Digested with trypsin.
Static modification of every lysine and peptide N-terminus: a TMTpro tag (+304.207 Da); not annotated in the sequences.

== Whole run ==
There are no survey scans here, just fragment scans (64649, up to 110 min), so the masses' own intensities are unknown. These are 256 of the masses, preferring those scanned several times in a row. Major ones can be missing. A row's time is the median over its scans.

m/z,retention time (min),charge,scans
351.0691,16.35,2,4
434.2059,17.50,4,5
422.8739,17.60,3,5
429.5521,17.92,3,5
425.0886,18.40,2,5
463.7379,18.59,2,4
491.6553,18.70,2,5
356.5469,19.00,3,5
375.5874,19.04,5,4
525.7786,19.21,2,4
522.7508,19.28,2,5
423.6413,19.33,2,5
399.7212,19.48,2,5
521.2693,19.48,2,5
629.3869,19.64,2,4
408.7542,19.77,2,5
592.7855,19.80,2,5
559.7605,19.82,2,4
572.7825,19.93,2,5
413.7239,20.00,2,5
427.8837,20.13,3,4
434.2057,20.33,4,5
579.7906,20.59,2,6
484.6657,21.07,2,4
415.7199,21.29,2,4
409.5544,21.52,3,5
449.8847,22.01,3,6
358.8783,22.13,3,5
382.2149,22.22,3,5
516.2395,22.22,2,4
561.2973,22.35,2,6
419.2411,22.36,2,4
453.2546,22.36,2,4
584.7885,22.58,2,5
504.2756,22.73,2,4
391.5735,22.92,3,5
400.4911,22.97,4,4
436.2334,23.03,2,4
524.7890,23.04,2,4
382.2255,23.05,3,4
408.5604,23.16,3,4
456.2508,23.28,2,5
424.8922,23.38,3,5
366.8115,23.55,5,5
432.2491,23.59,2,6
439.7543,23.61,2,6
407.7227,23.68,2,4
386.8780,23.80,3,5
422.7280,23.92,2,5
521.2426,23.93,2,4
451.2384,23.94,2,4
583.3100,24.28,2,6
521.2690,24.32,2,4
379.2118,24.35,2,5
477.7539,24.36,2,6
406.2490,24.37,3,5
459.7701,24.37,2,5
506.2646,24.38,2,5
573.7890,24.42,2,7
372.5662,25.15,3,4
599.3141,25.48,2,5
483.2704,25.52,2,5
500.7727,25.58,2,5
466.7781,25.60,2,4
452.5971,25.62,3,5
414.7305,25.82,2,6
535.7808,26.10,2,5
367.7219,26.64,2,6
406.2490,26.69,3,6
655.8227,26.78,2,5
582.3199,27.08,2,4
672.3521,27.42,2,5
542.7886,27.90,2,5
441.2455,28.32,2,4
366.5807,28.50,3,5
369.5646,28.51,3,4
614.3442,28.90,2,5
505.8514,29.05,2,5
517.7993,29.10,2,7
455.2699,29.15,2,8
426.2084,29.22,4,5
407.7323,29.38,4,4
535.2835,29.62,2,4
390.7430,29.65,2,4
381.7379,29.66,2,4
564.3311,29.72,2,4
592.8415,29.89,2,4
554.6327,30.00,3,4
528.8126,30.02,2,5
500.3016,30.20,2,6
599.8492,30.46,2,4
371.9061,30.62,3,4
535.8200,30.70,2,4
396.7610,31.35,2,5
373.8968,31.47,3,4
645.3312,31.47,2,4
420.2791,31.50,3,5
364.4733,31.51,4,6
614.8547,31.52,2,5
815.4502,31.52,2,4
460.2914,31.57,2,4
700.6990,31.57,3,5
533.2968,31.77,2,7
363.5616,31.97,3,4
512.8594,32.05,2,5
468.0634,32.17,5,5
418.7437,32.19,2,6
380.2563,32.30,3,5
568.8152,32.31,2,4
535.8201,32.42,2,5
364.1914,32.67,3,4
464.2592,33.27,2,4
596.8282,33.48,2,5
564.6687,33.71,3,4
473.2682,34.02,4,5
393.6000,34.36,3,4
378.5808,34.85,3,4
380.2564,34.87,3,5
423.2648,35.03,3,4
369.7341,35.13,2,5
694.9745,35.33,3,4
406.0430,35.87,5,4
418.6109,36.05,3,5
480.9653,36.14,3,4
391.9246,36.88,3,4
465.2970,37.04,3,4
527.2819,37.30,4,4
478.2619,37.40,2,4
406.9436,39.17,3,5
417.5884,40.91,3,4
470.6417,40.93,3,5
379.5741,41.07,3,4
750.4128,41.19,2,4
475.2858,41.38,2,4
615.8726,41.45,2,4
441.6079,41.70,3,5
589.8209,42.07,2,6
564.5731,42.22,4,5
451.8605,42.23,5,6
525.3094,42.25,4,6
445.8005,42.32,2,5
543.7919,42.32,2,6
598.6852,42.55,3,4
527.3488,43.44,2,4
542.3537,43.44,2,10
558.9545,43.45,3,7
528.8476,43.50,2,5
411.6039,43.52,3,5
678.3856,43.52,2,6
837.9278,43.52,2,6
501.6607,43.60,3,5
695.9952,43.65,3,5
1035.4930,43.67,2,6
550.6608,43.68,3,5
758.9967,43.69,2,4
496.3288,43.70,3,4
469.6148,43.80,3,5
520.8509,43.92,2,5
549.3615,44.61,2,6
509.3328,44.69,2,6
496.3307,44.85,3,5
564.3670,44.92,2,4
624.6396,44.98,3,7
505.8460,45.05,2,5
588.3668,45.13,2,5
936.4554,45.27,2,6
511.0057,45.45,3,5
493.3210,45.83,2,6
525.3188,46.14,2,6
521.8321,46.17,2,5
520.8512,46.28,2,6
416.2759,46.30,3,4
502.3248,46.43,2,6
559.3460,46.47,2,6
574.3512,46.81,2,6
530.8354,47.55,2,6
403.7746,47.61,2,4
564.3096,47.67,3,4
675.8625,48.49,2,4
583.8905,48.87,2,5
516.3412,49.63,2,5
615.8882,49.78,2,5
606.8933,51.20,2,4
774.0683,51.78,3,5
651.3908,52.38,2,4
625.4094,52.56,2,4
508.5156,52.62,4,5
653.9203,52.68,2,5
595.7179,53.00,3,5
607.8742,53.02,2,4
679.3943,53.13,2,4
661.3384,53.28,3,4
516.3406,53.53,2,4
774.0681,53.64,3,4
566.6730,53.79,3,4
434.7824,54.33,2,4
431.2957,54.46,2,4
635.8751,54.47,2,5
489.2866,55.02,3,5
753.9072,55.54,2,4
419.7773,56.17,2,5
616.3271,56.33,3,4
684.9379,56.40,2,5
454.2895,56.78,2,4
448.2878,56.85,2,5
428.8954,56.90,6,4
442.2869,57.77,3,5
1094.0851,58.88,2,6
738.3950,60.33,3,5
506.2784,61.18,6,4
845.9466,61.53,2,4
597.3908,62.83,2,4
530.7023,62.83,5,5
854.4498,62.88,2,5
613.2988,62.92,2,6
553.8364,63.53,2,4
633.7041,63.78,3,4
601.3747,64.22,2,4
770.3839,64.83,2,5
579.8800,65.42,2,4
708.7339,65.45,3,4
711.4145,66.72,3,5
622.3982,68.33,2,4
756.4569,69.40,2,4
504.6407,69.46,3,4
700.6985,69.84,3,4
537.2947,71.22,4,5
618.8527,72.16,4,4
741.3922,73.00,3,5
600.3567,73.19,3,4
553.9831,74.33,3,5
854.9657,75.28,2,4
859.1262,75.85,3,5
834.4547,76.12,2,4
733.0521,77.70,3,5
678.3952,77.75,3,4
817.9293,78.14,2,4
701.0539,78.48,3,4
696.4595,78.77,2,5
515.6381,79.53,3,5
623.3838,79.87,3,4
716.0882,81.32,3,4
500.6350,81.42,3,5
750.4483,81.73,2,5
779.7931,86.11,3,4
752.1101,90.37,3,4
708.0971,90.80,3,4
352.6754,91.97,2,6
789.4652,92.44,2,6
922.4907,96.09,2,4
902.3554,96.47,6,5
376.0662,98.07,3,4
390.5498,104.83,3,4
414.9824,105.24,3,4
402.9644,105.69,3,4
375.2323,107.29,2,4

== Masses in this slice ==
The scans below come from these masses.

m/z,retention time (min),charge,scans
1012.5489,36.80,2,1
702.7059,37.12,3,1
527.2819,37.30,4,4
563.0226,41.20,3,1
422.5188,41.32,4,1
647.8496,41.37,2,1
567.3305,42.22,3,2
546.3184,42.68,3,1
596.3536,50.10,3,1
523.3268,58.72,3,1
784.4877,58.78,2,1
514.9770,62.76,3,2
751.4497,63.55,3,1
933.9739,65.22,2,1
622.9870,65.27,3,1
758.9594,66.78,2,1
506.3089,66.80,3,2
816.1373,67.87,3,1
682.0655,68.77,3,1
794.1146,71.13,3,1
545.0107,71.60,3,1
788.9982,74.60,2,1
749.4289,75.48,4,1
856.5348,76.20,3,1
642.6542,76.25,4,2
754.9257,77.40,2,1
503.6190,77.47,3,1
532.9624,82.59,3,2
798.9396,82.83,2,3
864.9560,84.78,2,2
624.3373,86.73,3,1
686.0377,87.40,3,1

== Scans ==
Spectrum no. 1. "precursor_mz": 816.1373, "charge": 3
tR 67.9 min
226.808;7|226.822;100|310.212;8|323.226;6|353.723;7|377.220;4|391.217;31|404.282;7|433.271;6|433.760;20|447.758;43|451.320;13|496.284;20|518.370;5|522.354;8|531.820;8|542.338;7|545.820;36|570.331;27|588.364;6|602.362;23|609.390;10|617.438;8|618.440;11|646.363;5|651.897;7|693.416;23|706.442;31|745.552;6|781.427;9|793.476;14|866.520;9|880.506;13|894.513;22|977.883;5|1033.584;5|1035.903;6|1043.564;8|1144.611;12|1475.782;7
Suggested sequence: QHPNIPVLVTYSSPSAK
Probability correct: 99%
Assigned peaks: 447.758 [b5 2+]; 545.820 [b7 2+]; 706.442 [y4]; 391.217 [b4 2+]; 570.331 [b2]; 693.416 [b10-H2O 2+]; 602.362 [b8 2+]; 894.513 [b5]; 496.284 [b6 2+]; 793.476 [y5]; 880.506 [y6]; 451.320 [y1]; 1144.611 [y8]; 609.390 [y3]; 781.427 [b4]; 866.520 [a5]; 522.354 [y2]; 1043.564 [y7]; 310.212 [int(IPV)]; 353.723 [y4 2+]; 651.897 [b9 2+]; 542.338 [a2]; 433.271 [b1]

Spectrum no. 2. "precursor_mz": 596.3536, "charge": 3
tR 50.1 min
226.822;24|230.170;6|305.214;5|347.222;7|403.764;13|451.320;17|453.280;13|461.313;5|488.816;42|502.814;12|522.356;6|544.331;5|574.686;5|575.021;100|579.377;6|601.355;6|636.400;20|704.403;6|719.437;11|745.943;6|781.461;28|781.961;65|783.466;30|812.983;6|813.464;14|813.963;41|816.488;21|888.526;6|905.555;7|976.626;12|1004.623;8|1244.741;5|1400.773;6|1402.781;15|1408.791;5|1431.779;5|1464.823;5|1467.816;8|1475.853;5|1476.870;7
Suggested sequence: RPYIAVM[Oxidation]GGAK
Probability correct: 99%
Assigned peaks: 575.021 [precursor-CH4SO 3+]; 636.400 [y4]; 451.320 [y1]; 453.280 [b5 2+]; 976.626 [a6]; 502.814 [b6 2+]; 719.437 [y5-CH4SO]; 1004.623 [b6]; 905.555 [b5]; 704.403 [b3-NH3]; 522.356 [y2]; 579.377 [y3]; 888.526 [b5-NH3]; 305.214 [intact tag]; 461.313 [b1]

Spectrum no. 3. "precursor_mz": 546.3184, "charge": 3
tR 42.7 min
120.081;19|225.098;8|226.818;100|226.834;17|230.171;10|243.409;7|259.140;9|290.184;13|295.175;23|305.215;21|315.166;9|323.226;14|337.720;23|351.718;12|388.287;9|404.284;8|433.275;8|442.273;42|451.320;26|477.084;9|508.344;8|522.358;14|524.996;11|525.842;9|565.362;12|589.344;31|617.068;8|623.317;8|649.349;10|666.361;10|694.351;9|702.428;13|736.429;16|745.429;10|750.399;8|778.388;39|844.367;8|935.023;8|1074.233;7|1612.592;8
Suggested sequence: HFIAQGNGGK
Probability correct: 99%
Assigned peaks: 442.273 [b1]; 589.344 [b2]; 451.320 [y1]; 295.175 [b2 2+]; 305.215 [intact tag]; 120.081 [F immonium]; 736.429 [y5]; 702.428 [b3]; 565.362 [y3]; 351.718 [b3 2+]; 508.344 [y2]

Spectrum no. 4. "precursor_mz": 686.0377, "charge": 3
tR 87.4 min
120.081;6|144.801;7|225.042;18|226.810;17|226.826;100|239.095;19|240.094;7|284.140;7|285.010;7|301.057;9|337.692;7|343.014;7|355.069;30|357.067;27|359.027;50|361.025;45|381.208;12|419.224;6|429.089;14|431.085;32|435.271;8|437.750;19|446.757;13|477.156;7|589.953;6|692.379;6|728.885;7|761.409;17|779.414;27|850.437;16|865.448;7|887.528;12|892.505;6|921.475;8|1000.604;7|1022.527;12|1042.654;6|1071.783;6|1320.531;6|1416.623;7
Suggested sequence: SNVSSLAATAASAADLFR
Probability correct: 90%
Assigned peaks: 779.414 [b5]; 761.409 [b5-H2O]; 850.437 [y8]; 1022.527 [y10]; 435.271 [y3]; 921.475 [y9]; 892.505 [b6]; 692.379 [b4]; 120.081 [F immonium]

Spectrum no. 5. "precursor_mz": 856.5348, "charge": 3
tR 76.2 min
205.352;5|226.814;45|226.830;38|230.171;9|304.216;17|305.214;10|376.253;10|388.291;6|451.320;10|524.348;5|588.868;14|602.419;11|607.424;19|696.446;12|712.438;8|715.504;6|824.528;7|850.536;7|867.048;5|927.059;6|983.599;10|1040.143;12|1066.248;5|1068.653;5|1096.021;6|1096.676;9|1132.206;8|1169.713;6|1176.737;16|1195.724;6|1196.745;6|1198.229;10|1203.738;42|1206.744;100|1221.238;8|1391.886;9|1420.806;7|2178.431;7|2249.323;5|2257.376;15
Suggested sequence: ALLLKEDEIVIDRK
Probability correct: 99%
Assigned peaks: 607.424 [y2]; 304.216 [y2 2+]; 1176.737 [y7]; 588.868 [y7 2+]; 696.446 [b7 2+]; 1040.143 [y12 2+]; 602.419 [b3]; 983.599 [y11 2+]; 376.253 [b1]; 305.214 [intact tag]; 451.320 [y1]; 1391.886 [b7]; 1096.676 [y13 2+]; 850.536 [precursor-H2O 3+]; 1420.806 [y9]; 715.504 [b4]; 927.059 [y10 2+]; 867.048 [b10 2+]; 524.348 [y6 2+]

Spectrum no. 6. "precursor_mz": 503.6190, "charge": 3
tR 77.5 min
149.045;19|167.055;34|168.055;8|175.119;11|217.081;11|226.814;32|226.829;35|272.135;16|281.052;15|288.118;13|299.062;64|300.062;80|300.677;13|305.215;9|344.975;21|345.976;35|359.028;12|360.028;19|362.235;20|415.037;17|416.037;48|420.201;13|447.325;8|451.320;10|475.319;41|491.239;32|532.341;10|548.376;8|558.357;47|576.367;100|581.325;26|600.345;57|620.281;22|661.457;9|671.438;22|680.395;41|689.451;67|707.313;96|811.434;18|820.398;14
Suggested sequence: GITLISEAMNR
Probability correct: 99%
Assigned peaks: 576.367 [b3]; 707.313 [y6]; 689.451 [b4]; 558.357 [b3-H2O]; 475.319 [b2]; 491.239 [y4]; 620.281 [y5]; 671.438 [b4-H2O]; 362.235 [b1]; 272.135 [y2-NH3]; 820.398 [y7]; 288.118 [int(SEA)]; 420.201 [y3]; 217.081 [int(SE)]; 175.119 [y1]; 661.457 [a4]; 305.215 [intact tag]; 548.376 [a3]; 447.325 [a2]

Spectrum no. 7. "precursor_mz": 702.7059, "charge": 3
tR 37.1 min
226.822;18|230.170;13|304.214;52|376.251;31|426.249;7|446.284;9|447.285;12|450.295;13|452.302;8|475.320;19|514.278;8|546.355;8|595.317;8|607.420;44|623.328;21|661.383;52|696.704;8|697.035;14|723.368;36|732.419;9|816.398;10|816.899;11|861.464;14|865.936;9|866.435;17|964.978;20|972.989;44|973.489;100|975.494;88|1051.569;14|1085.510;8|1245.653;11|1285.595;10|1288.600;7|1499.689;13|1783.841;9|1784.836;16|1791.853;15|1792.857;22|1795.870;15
Suggested sequence: AVADAEGHAEEDKR
Probability correct: 99%
Assigned peaks: 661.383 [b4]; 304.214 [y2 2+]; 607.420 [y2]; 723.368 [y10 2+]; 376.251 [b1]; 623.328 [y8 2+]; 475.320 [b2]; 866.435 [y13 2+ M+1]; 1051.569 [y6]; 697.035 [precursor-NH3 3+]; 861.464 [b6]; 1499.689 [b12]; 816.899 [y12 2+ M+1]; 1245.653 [y8]; 816.398 [y12 2+]; 865.936 [y13 2+]; 732.419 [b5]; 696.704 [precursor-H2O 3+]; 546.355 [b3]; 426.249 [y4 2+]

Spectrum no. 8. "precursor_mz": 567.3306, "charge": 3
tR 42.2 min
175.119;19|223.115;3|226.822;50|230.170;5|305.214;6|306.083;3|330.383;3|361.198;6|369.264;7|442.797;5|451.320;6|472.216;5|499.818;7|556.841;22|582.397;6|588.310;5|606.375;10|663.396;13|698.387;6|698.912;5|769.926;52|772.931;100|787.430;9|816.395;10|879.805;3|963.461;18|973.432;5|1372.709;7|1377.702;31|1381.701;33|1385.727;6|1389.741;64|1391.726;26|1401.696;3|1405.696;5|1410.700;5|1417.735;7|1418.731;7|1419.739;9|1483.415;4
Suggested sequence: KFGGNVNAER
Probability correct: 99%
Assigned peaks: 556.841 [b5 2+]; 175.119 [y1]; 963.461 [y9]; 663.396 [b7 2+]; 606.375 [b6 2+]; 816.395 [y8]; 499.818 [b4 2+]; 369.264 [b1 2+]; 305.214 [intact tag]; 698.912 [b8 2+]; 588.310 [y5]; 442.797 [b2 2+]; 472.216 [y4-NH3]

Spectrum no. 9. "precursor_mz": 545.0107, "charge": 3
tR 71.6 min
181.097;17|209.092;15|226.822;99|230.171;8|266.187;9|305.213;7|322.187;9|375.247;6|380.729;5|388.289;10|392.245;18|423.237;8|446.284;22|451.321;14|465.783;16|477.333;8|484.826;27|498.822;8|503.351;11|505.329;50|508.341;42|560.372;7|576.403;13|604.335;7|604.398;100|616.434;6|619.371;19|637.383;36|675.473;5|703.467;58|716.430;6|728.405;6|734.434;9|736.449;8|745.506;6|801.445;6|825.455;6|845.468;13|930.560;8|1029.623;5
Suggested sequence: SLVVLT[Dehydrated]PEGK
Probability correct: 85%
Assigned peaks: 604.398 [b3]; 703.467 [b4]; 505.329 [b2]; 508.341 [y2]; 637.383 [y3]; 619.371 [y3-H2O]; 392.245 [b1]; 181.097 [int(T[Dehydrated]P)]; 465.783 [y6 2+]; 451.321 [y1]; 576.403 [a3]; 734.434 [y4]; 477.333 [a2]; 930.560 [y6]; 305.213 [intact tag]; 716.430 [y4-H2O]; 675.473 [a4]; 1029.623 [y7]

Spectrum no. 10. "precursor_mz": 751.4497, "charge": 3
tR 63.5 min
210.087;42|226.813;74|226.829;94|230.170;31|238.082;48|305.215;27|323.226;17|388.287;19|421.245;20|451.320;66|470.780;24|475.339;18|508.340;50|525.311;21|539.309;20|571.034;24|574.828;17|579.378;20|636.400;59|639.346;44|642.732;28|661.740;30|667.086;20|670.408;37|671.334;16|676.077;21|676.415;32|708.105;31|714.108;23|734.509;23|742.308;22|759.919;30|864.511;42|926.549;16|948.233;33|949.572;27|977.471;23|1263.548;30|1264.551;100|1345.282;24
Suggested sequence: GIHTQVHAELQALVK
Probability correct: 99%
Assigned peaks: 451.320 [y1]; 639.346 [b9 2+]; 759.919 [b11 2+]; 305.215 [intact tag]; 470.780 [b6 2+]; 734.509 [y4]; 539.309 [b7 2+]; 421.245 [b5 2+]; 574.828 [b8 2+]

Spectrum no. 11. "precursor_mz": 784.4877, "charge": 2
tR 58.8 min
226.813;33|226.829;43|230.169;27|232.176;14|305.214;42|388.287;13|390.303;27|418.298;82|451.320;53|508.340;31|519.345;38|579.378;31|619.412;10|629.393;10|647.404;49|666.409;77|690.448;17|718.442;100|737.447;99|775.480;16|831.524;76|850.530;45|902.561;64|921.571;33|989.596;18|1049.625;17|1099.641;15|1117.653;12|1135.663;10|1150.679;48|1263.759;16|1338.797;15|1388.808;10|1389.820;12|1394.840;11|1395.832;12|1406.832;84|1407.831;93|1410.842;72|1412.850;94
Suggested sequence: LTQAIASQK
Probability correct: 99%
Assigned peaks: 718.442 [b4]; 737.447 [y4]; 418.298 [b1]; 666.409 [y3]; 831.524 [b5]; 902.561 [b6]; 451.320 [y1]; 647.404 [b3]; 1150.679 [y8]; 850.530 [y5]; 305.214 [intact tag]; 519.345 [b2]; 921.571 [y6]; 579.378 [y2]; 390.303 [a1]; 989.596 [b7]; 690.448 [a4]; 1049.625 [y7]; 775.480 [precursor-H2O 2+]; 1099.641 [b8-H2O]; 1117.653 [b8]; 629.393 [b3-H2O]; 619.412 [a3]

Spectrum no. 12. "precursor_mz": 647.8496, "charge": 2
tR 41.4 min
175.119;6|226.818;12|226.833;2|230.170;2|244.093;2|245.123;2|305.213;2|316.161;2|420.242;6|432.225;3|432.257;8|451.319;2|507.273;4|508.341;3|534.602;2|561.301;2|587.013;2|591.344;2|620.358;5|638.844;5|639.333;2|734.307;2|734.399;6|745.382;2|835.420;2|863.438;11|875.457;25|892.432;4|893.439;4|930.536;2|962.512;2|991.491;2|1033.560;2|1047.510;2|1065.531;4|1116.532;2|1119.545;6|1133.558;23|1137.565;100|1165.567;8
Suggested sequence: DSLNEVASR
Probability correct: 99%
Assigned peaks: 875.457 [y8]; 863.438 [b5]; 432.257 [y4]; 420.242 [b1]; 734.399 [b4]; 175.119 [y1]; 638.844 [precursor-H2O 2+]; 620.358 [b3]; 507.273 [b2]; 639.333 [precursor-NH3 2+]; 962.512 [b6]; 245.123 [y2-NH3]; 561.301 [y5]; 305.213 [intact tag]; 316.161 [y3-NH3]

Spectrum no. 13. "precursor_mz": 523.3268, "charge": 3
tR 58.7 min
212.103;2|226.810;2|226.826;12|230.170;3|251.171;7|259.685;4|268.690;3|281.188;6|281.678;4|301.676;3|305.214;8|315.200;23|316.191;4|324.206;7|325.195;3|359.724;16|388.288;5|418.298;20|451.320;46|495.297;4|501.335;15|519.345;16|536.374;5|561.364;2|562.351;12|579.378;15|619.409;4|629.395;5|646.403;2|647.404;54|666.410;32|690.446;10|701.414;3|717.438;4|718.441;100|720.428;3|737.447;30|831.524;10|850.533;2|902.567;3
The same neutral mass as scan 11, at another charge and at about the same time. The peaks in common include that scan's b4, b5, b6, y1, y2, y3, y4 and y5.
Suggested sequence: LTQAIASQK
Probability correct: 99%
Assigned peaks: 718.441 [b4]; 647.404 [b3]; 451.320 [y1]; 666.410 [y3]; 737.447 [y4]; 418.298 [b1]; 519.345 [b2]; 579.378 [y2]; 501.335 [b2-H2O]; 562.351 [y2-NH3]; 690.446 [a4]; 831.524 [b5]; 305.214 [intact tag]; 629.395 [b3-H2O]; 281.678 [y2-NH3 2+]; 619.409 [a3]; 902.567 [b6]; 325.195 [y3-NH3 2+]; 701.414 [b4-NH3]; 850.533 [y5]; 561.364 [y2-H2O]

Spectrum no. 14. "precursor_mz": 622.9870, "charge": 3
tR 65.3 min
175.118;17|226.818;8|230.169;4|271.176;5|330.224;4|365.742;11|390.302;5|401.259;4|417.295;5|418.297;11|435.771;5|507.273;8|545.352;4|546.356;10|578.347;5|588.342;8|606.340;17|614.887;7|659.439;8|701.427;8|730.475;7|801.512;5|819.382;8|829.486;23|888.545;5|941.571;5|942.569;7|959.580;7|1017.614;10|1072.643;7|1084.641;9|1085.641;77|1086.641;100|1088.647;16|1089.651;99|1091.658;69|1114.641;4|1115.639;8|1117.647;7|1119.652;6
Suggested sequence: DSVPMTLSEDEIAR
Probability correct: 90%
Assigned peaks: 606.340 [b3]; 175.118 [y1]; 588.342 [b3-H2O]; 507.273 [b2]; 819.382 [y7]; 578.347 [a3]

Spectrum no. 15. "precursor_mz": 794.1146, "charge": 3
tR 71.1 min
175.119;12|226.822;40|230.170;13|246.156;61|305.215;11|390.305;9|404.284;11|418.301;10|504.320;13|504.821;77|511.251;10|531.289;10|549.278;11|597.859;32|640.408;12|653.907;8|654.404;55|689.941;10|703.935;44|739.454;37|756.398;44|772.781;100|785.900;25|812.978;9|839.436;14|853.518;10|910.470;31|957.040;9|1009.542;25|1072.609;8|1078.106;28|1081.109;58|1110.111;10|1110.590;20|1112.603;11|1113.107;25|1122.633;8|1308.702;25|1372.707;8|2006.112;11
Suggested sequence: VKGDWLVAM[Oxidation]PQGLDAR
Probability correct: 99%
Assigned peaks: 772.781 [precursor-CH4SO 3+]; 504.821 [b4 2+]; 246.156 [y2]; 654.404 [b6 2+]; 703.935 [b7 2+]; 756.398 [y7]; 739.454 [b8 2+]; 597.859 [b5 2+]; 910.470 [y9-CH4SO]; 1009.542 [y10-CH4SO]; 1308.702 [y12-CH4SO]; 839.436 [y8-CH4SO]; 175.119 [y1]; 305.215 [intact tag]; 404.284 [b1]; 511.251 [int(PQGLD)]; 531.289 [y5]; 812.978 [b9 2+]; 1372.707 [y12]; 1122.633 [y11-CH4SO]

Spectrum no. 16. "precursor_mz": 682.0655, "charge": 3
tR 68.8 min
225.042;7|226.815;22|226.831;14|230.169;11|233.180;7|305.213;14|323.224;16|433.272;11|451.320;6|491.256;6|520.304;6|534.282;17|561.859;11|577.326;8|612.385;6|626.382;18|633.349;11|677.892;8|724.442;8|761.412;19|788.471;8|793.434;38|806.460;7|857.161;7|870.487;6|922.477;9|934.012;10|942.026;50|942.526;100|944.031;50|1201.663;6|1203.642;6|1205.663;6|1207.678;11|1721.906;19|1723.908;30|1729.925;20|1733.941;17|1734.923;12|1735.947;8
Suggested sequence: QSGIKEPVQFFR
Probability correct: 99%
Assigned peaks: 793.434 [y6]; 626.382 [b6 2+]; 305.213 [intact tag]; 433.272 [b1]; 561.859 [b5 2+]; 922.477 [y7]; 788.471 [b9 2+]; 577.326 [b3]; 677.892 [y8 2+]; 724.442 [b8 2+]; 806.460 [y11 2+]; 520.304 [b2]

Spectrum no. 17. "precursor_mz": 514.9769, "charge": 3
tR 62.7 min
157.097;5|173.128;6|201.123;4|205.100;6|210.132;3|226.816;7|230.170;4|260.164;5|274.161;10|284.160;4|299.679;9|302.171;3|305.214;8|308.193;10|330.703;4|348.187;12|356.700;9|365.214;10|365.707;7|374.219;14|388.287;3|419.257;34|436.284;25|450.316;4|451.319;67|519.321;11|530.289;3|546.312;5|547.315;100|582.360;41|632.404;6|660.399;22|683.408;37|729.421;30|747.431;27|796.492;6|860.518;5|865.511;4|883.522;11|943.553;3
Suggested sequence: NQISLTMK
Probability correct: 99%
Assigned peaks: 547.315 [b2]; 451.319 [y1]; 582.360 [y2]; 683.408 [y3]; 419.257 [b1]; 729.421 [b4-H2O]; 747.431 [b4]; 660.399 [b3]; 519.321 [a2]; 883.522 [y5]; 305.214 [intact tag]; 796.492 [y4]; 173.128 [int(IS-CO)]; 632.404 [a3]; 860.518 [b5]; 201.123 [int(IS)]; 865.511 [y5-H2O]; 284.160 [int(SLT-H2O)]; 530.289 [b2-NH3]; 943.553 [b6-H2O]; 302.171 [int(SLT)]

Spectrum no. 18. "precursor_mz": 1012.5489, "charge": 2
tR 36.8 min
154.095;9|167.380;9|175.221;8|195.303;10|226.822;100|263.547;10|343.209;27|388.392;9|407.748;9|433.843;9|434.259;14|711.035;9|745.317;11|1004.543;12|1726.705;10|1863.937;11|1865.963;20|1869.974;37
Suggested sequence: unidentified

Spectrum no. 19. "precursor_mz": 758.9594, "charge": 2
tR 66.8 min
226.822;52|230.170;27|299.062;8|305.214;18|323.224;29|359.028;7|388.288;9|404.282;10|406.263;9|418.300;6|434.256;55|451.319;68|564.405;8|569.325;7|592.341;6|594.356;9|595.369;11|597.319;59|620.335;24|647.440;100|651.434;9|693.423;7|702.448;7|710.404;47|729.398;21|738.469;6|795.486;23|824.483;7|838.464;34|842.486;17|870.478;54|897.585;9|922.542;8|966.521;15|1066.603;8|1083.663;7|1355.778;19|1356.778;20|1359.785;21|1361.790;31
Suggested sequence: EWHLPVK
Probability correct: 70%
Assigned peaks: 647.440 [y3]; 451.319 [y1]; 434.256 [b1]; 870.478 [b4]; 620.335 [b2]; 729.398 [a3]; 305.214 [intact tag]; 842.486 [a4]; 897.585 [y5]; 406.263 [a1]; 1066.603 [b6]; 1083.663 [y6]; 592.341 [a2]

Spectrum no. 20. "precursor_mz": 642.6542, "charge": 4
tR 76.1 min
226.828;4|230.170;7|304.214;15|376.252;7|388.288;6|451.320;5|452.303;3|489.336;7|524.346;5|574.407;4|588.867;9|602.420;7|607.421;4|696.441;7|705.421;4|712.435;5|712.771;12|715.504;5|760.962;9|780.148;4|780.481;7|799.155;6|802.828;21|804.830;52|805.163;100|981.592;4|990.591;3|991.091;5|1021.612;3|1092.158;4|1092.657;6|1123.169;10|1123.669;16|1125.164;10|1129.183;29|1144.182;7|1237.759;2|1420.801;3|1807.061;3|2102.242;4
The same neutral mass as scan 5, at another charge and at about the same time. The peaks in common include that scan's b4, b7 2+, y1, y2, y2 2+, y6 2+, y7 2+ and y9.
Suggested sequence: ALLLKEDEIVIDRK
Probability correct: 99%
Assigned peaks: 304.214 [y2 2+]; 588.867 [y7 2+]; 760.962 [b8 2+]; 602.420 [b3]; 696.441 [b7 2+]; 489.336 [b2]; 376.252 [b1]; 524.346 [y6 2+]; 451.320 [y1]; 715.504 [b4]; 574.407 [b5 2+]; 705.421 [y3-NH3]; 607.421 [y2]; 1420.801 [y9]

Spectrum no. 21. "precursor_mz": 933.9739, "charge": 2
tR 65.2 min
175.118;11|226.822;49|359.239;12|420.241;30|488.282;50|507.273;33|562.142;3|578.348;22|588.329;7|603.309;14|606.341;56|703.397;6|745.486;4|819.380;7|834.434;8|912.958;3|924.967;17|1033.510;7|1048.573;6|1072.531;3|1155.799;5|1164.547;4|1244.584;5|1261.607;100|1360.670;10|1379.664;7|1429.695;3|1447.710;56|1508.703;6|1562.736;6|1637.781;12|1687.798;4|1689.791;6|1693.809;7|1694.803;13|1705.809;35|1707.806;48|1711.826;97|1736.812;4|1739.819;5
The same neutral mass as scan 14, at another charge and at about the same time. Shared peaks include that scan's b2, b3, y1 and y7.
Suggested sequence: DSVPMTLSEDEIAR
Probability correct: 99%
Assigned peaks: 1261.607 [y11]; 606.341 [b3]; 1447.710 [y13]; 488.282 [y4]; 507.273 [b2]; 420.241 [b1]; 578.348 [a3]; 924.967 [precursor-H2O 2+]; 603.309 [y5]; 359.239 [y3]; 175.118 [y1]; 1360.670 [y12]; 834.434 [b5]; 819.380 [y7]; 1379.664 [b10]; 588.329 [b3-H2O]; 1033.510 [y9]; 1508.703 [b11]; 703.397 [b4]; 1048.573 [b7]; 1244.584 [y11-NH3]; 1164.547 [y10]; 1429.695 [y13-H2O]

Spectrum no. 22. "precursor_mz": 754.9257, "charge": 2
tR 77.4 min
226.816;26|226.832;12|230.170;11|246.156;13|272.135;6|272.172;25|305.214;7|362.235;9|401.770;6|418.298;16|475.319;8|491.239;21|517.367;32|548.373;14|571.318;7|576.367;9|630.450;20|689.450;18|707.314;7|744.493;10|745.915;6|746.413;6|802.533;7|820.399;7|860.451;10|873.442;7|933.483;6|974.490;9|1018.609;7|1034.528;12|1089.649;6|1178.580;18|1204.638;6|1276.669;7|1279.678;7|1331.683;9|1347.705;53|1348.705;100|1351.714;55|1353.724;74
Same neutral mass as scan 6, in a different charge state and at about the same time. Shared peaks include that scan's b1, b2, b3, b4, y4, y6 and y7.
Suggested sequence: GITLISEAMNR
Probability correct: 99%
Assigned peaks: 491.239 [y4]; 689.450 [b4]; 548.373 [a3]; 1034.528 [y9]; 576.367 [b3]; 362.235 [b1]; 475.319 [b2]; 305.214 [intact tag]; 802.533 [b5]; 820.399 [y7]; 707.314 [y6]; 1018.609 [b7]; 1089.649 [b8]; 272.135 [y2-NH3]; 746.413 [precursor-NH3 2+]; 745.915 [precursor-H2O 2+]; 933.483 [y8]

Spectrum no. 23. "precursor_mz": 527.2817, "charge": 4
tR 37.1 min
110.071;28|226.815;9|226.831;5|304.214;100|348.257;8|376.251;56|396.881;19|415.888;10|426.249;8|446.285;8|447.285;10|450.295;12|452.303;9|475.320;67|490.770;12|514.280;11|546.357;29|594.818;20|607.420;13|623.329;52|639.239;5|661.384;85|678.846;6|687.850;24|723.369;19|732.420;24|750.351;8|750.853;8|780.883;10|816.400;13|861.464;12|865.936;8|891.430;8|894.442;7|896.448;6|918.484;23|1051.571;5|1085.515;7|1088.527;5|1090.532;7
Same neutral mass as scan 7, in a different charge state and at about the same time. Shared peaks include that scan's y2, y2 2+, y4 2+, y6, y8 2+, y10 2+, y12 2+ and y13 2+.
Suggested sequence: AVADAEGHAEEDKR
Probability correct: 99%
Assigned peaks: 304.214 [y2 2+]; 661.384 [b4]; 475.320 [b2]; 376.251 [b1]; 623.329 [y8 2+]; 546.357 [b3]; 110.071 [H immonium]; 732.420 [b5]; 687.850 [y9 2+]; 918.484 [b7]; 594.818 [y7 2+]; 396.881 [y7 3+]; 723.369 [y10 2+]; 607.420 [y2]; 816.400 [y12 2+]; 490.770 [y5 2+]; 861.464 [b6]; 415.888 [y8 3+]; 780.883 [y11 2+]; 750.853 [b12 2+ M+1]; 426.249 [y4 2+]; 750.351 [b12 2+]; 865.936 [y13 2+]; 348.257 [a1]; 678.846 [y9-H2O 2+]; 1051.571 [y6]

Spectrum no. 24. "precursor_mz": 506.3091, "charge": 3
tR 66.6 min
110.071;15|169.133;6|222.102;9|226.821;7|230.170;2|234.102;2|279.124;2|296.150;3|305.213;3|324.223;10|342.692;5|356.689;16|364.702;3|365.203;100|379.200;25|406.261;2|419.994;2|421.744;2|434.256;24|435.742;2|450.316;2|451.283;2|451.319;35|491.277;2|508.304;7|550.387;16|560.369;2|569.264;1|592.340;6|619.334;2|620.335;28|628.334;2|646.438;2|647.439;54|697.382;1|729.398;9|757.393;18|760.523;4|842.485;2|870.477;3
Suggested sequence: EWHLPVK
Probability correct: 99%
Assigned peaks: 647.439 [y3]; 451.319 [y1]; 620.335 [b2]; 379.200 [b3 2+]; 434.256 [b1]; 757.393 [b3]; 550.387 [y2]; 110.071 [H immonium]; 324.223 [y3 2+]; 729.398 [a3]; 592.340 [a2]; 760.523 [y4]; 305.213 [intact tag]; 870.477 [b4]; 435.742 [b4 2+]; 406.261 [a1]; 842.485 [a4]

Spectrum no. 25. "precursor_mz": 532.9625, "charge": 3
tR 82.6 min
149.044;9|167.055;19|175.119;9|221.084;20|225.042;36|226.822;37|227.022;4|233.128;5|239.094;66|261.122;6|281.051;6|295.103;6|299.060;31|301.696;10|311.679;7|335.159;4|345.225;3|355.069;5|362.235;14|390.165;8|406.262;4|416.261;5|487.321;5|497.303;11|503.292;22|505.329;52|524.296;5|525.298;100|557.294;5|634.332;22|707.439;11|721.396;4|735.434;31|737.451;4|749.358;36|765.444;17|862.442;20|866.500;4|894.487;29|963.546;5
Suggested sequence: GYPLLDMSAGLR
Probability correct: 99%
Assigned peaks: 525.298 [b2]; 749.358 [y7]; 735.434 [b4]; 503.292 [y5]; 634.332 [y6]; 862.442 [y8]; 362.235 [b1]; 497.303 [a2]; 707.439 [a4]; 175.119 [y1]; 261.122 [int(YP)]; 963.546 [b6]; 416.261 [y4]; 233.128 [int(YP-CO)]; 345.225 [y3]

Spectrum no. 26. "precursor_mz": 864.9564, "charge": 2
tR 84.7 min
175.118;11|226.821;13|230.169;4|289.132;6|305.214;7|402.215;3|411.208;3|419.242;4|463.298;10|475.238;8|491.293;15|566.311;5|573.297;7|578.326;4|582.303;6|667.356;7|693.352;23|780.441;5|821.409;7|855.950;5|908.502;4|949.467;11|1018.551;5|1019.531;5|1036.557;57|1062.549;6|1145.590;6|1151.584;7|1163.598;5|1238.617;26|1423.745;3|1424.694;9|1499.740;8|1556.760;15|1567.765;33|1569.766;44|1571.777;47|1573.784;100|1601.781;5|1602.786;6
Suggested sequence: WSDQQLTFLMR
Probability correct: 99%
Assigned peaks: 1036.557 [y8]; 1238.617 [y10]; 693.352 [b3]; 491.293 [b1]; 949.467 [b5]; 175.118 [y1]; 463.298 [a1]; 821.409 [b4]; 305.214 [intact tag]; 667.356 [y5]; 1151.584 [y9]; 1062.549 [b6]; 1145.590 [b7-H2O]; 289.132 [y2-NH3]; 780.441 [y6]; 566.311 [y4]; 1163.598 [b7]; 1019.531 [y8-NH3]; 1018.551 [y8-H2O]; 855.950 [precursor-H2O 2+]; 578.326 [b2]; 419.242 [y3]; 908.502 [y7]; 402.215 [y3-NH3]; 1423.745 [b9]

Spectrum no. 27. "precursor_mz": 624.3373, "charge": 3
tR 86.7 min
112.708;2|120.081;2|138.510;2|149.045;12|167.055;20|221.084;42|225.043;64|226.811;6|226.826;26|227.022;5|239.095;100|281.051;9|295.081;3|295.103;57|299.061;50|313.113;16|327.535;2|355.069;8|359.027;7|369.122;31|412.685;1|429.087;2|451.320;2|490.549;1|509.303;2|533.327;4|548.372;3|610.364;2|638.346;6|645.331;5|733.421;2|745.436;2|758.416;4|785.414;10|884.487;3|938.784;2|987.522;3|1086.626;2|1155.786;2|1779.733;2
Suggested sequence: FGEFVTQLGNAVER
Probability correct: 90%
Assigned peaks: 785.414 [b4]; 638.346 [b3]; 645.331 [y6]; 758.416 [y7]; 884.487 [b5]; 987.522 [y9]; 120.081 [F immonium]; 509.303 [b2]

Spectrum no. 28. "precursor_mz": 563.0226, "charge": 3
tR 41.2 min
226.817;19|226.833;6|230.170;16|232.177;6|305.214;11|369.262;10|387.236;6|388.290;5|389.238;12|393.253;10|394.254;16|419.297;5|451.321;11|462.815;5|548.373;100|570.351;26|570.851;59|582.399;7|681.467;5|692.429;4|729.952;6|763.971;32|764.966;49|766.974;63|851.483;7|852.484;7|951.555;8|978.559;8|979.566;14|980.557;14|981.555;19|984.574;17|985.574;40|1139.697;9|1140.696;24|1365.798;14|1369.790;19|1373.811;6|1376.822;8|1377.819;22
Suggested sequence: KVSTDPK
Probability correct: 99%
Assigned peaks: 548.373 [y2]; 570.351 [b5 2+]; 305.214 [intact tag]; 451.321 [y1]; 369.262 [b1 2+]; 1139.697 [b5]; 851.483 [y5]

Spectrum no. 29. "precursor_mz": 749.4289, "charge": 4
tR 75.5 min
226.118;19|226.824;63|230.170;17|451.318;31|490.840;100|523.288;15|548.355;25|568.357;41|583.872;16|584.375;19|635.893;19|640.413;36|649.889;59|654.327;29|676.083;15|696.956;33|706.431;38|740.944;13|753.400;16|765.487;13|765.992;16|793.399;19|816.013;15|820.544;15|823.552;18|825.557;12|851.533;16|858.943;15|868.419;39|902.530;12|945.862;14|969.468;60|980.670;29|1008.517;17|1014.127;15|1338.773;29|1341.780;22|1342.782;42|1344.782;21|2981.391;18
Suggested sequence: SMMVDTPQVATHLLADPKK
Probability correct: 99%
Assigned peaks: 490.840 [y3 2+]; 969.468 [b6]; 868.419 [b5]; 640.413 [y6 2+]; 696.956 [y7 2+]; 451.318 [y1]; 980.670 [y3]; 654.327 [b3]; 548.355 [y4 2+]; 226.118 [int(PQ)]; 793.399 [b12-NH3 2+]; 584.375 [y5 2+ M+1]; 765.992 [y8 2+ M+1]; 851.533 [y10 2+]; 583.872 [y5 2+]; 753.400 [b4]; 816.013 [y9 2+]; 676.083 [y13 3+]; 523.288 [b2]; 765.487 [y8 2+]

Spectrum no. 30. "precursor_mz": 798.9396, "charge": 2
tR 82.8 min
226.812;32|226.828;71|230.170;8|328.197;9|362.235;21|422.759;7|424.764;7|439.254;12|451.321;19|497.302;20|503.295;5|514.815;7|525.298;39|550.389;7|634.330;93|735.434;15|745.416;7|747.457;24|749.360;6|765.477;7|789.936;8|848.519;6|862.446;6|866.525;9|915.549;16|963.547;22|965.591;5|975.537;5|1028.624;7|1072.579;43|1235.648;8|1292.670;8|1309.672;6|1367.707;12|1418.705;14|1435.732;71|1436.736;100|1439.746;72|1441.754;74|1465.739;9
The same neutral mass as scan 25, in a different charge state and at about the same time. Shared peaks include scan 25's b1, b2, b4, b6, y5, y6, y7 and y8.
Suggested sequence: GYPLLDMSAGLR
Probability correct: 99%
Assigned peaks: 634.330 [y6]; 1072.579 [y10]; 525.298 [b2]; 963.547 [b6]; 362.235 [b1]; 497.302 [a2]; 735.434 [b4]; 439.254 [int(PLLD)]; 328.197 [y3-NH3]; 1235.648 [y11]; 789.936 [precursor-H2O 2+]; 862.446 [y8]; 749.360 [y7]; 848.519 [b5]; 1309.672 [b10]; 503.295 [y5]; 975.537 [y9]

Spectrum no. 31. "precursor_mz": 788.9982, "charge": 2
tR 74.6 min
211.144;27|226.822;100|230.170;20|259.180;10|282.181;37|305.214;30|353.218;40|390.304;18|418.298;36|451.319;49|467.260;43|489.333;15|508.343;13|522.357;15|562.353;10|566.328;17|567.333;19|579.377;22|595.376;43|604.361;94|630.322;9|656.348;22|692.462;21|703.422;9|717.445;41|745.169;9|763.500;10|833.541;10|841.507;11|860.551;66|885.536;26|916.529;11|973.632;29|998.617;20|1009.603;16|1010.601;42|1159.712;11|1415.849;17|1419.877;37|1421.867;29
Suggested sequence: LADLPAIQK
Probability correct: 99%
Assigned peaks: 604.361 [b3]; 860.551 [y5]; 451.319 [y1]; 717.445 [b4]; 282.181 [int(LPA)]; 418.298 [b1]; 305.214 [intact tag]; 973.632 [y6]; 211.144 [int(LP)]; 885.536 [b6]; 579.377 [y2]; 692.462 [y3]; 998.617 [b7]; 390.304 [a1]; 489.333 [b2]; 562.353 [y2-NH3]; 763.500 [y4]

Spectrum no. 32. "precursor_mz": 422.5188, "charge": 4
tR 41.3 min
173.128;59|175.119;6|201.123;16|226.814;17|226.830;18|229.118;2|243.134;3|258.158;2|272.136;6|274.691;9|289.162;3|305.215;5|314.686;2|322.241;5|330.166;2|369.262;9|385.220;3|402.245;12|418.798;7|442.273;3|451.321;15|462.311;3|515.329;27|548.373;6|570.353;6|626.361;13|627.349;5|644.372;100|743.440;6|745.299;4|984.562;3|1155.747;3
Same neutral mass as scan 28, in a different charge state and at about the same time. Recurring here: that scan's b1 2+, b5 2+, y1 and y2.
Suggested sequence: KVSTDPK
Probability correct: 90%
Assigned peaks: 451.321 [y1]; 369.262 [b1 2+]; 274.691 [y2 2+]; 418.798 [b2 2+]; 548.373 [y2]; 570.353 [b5 2+]; 305.215 [intact tag]; 462.311 [b3 2+]

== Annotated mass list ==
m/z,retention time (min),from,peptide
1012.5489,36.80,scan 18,unlabelled
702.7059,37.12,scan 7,AVADAEGHAEEDKR
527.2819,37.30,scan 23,AVADAEGHAEEDKR
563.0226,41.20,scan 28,KVSTDPK
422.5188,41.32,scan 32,KVSTDPK
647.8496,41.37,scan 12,DSLNEVASR
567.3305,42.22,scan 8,KFGGNVNAER
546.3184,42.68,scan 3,HFIAQGNGGK
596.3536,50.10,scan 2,RPYIAVM[Oxidation]GGAK
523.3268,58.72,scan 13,LTQAIASQK
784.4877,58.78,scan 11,LTQAIASQK
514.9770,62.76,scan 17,NQISLTMK
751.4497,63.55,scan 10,GIHTQVHAELQALVK
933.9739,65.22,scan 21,DSVPMTLSEDEIAR
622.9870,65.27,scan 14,DSVPMTLSEDEIAR
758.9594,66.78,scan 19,EWHLPVK (uncertain)
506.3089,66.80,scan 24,EWHLPVK
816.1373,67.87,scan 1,QHPNIPVLVTYSSPSAK
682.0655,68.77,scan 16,QSGIKEPVQFFR
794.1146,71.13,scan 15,VKGDWLVAM[Oxidation]PQGLDAR
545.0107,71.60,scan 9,SLVVLT[Dehydrated]PEGK
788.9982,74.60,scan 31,LADLPAIQK
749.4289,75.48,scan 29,SMMVDTPQVATHLLADPKK
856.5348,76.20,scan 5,ALLLKEDEIVIDRK
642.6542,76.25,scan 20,ALLLKEDEIVIDRK
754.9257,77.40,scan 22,GITLISEAMNR
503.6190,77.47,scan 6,GITLISEAMNR
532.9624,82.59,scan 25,GYPLLDMSAGLR
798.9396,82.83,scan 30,GYPLLDMSAGLR
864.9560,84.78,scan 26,WSDQQLTFLMR
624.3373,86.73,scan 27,FGEFVTQLGNAVER
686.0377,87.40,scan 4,SNVSSLAATAASAADLFR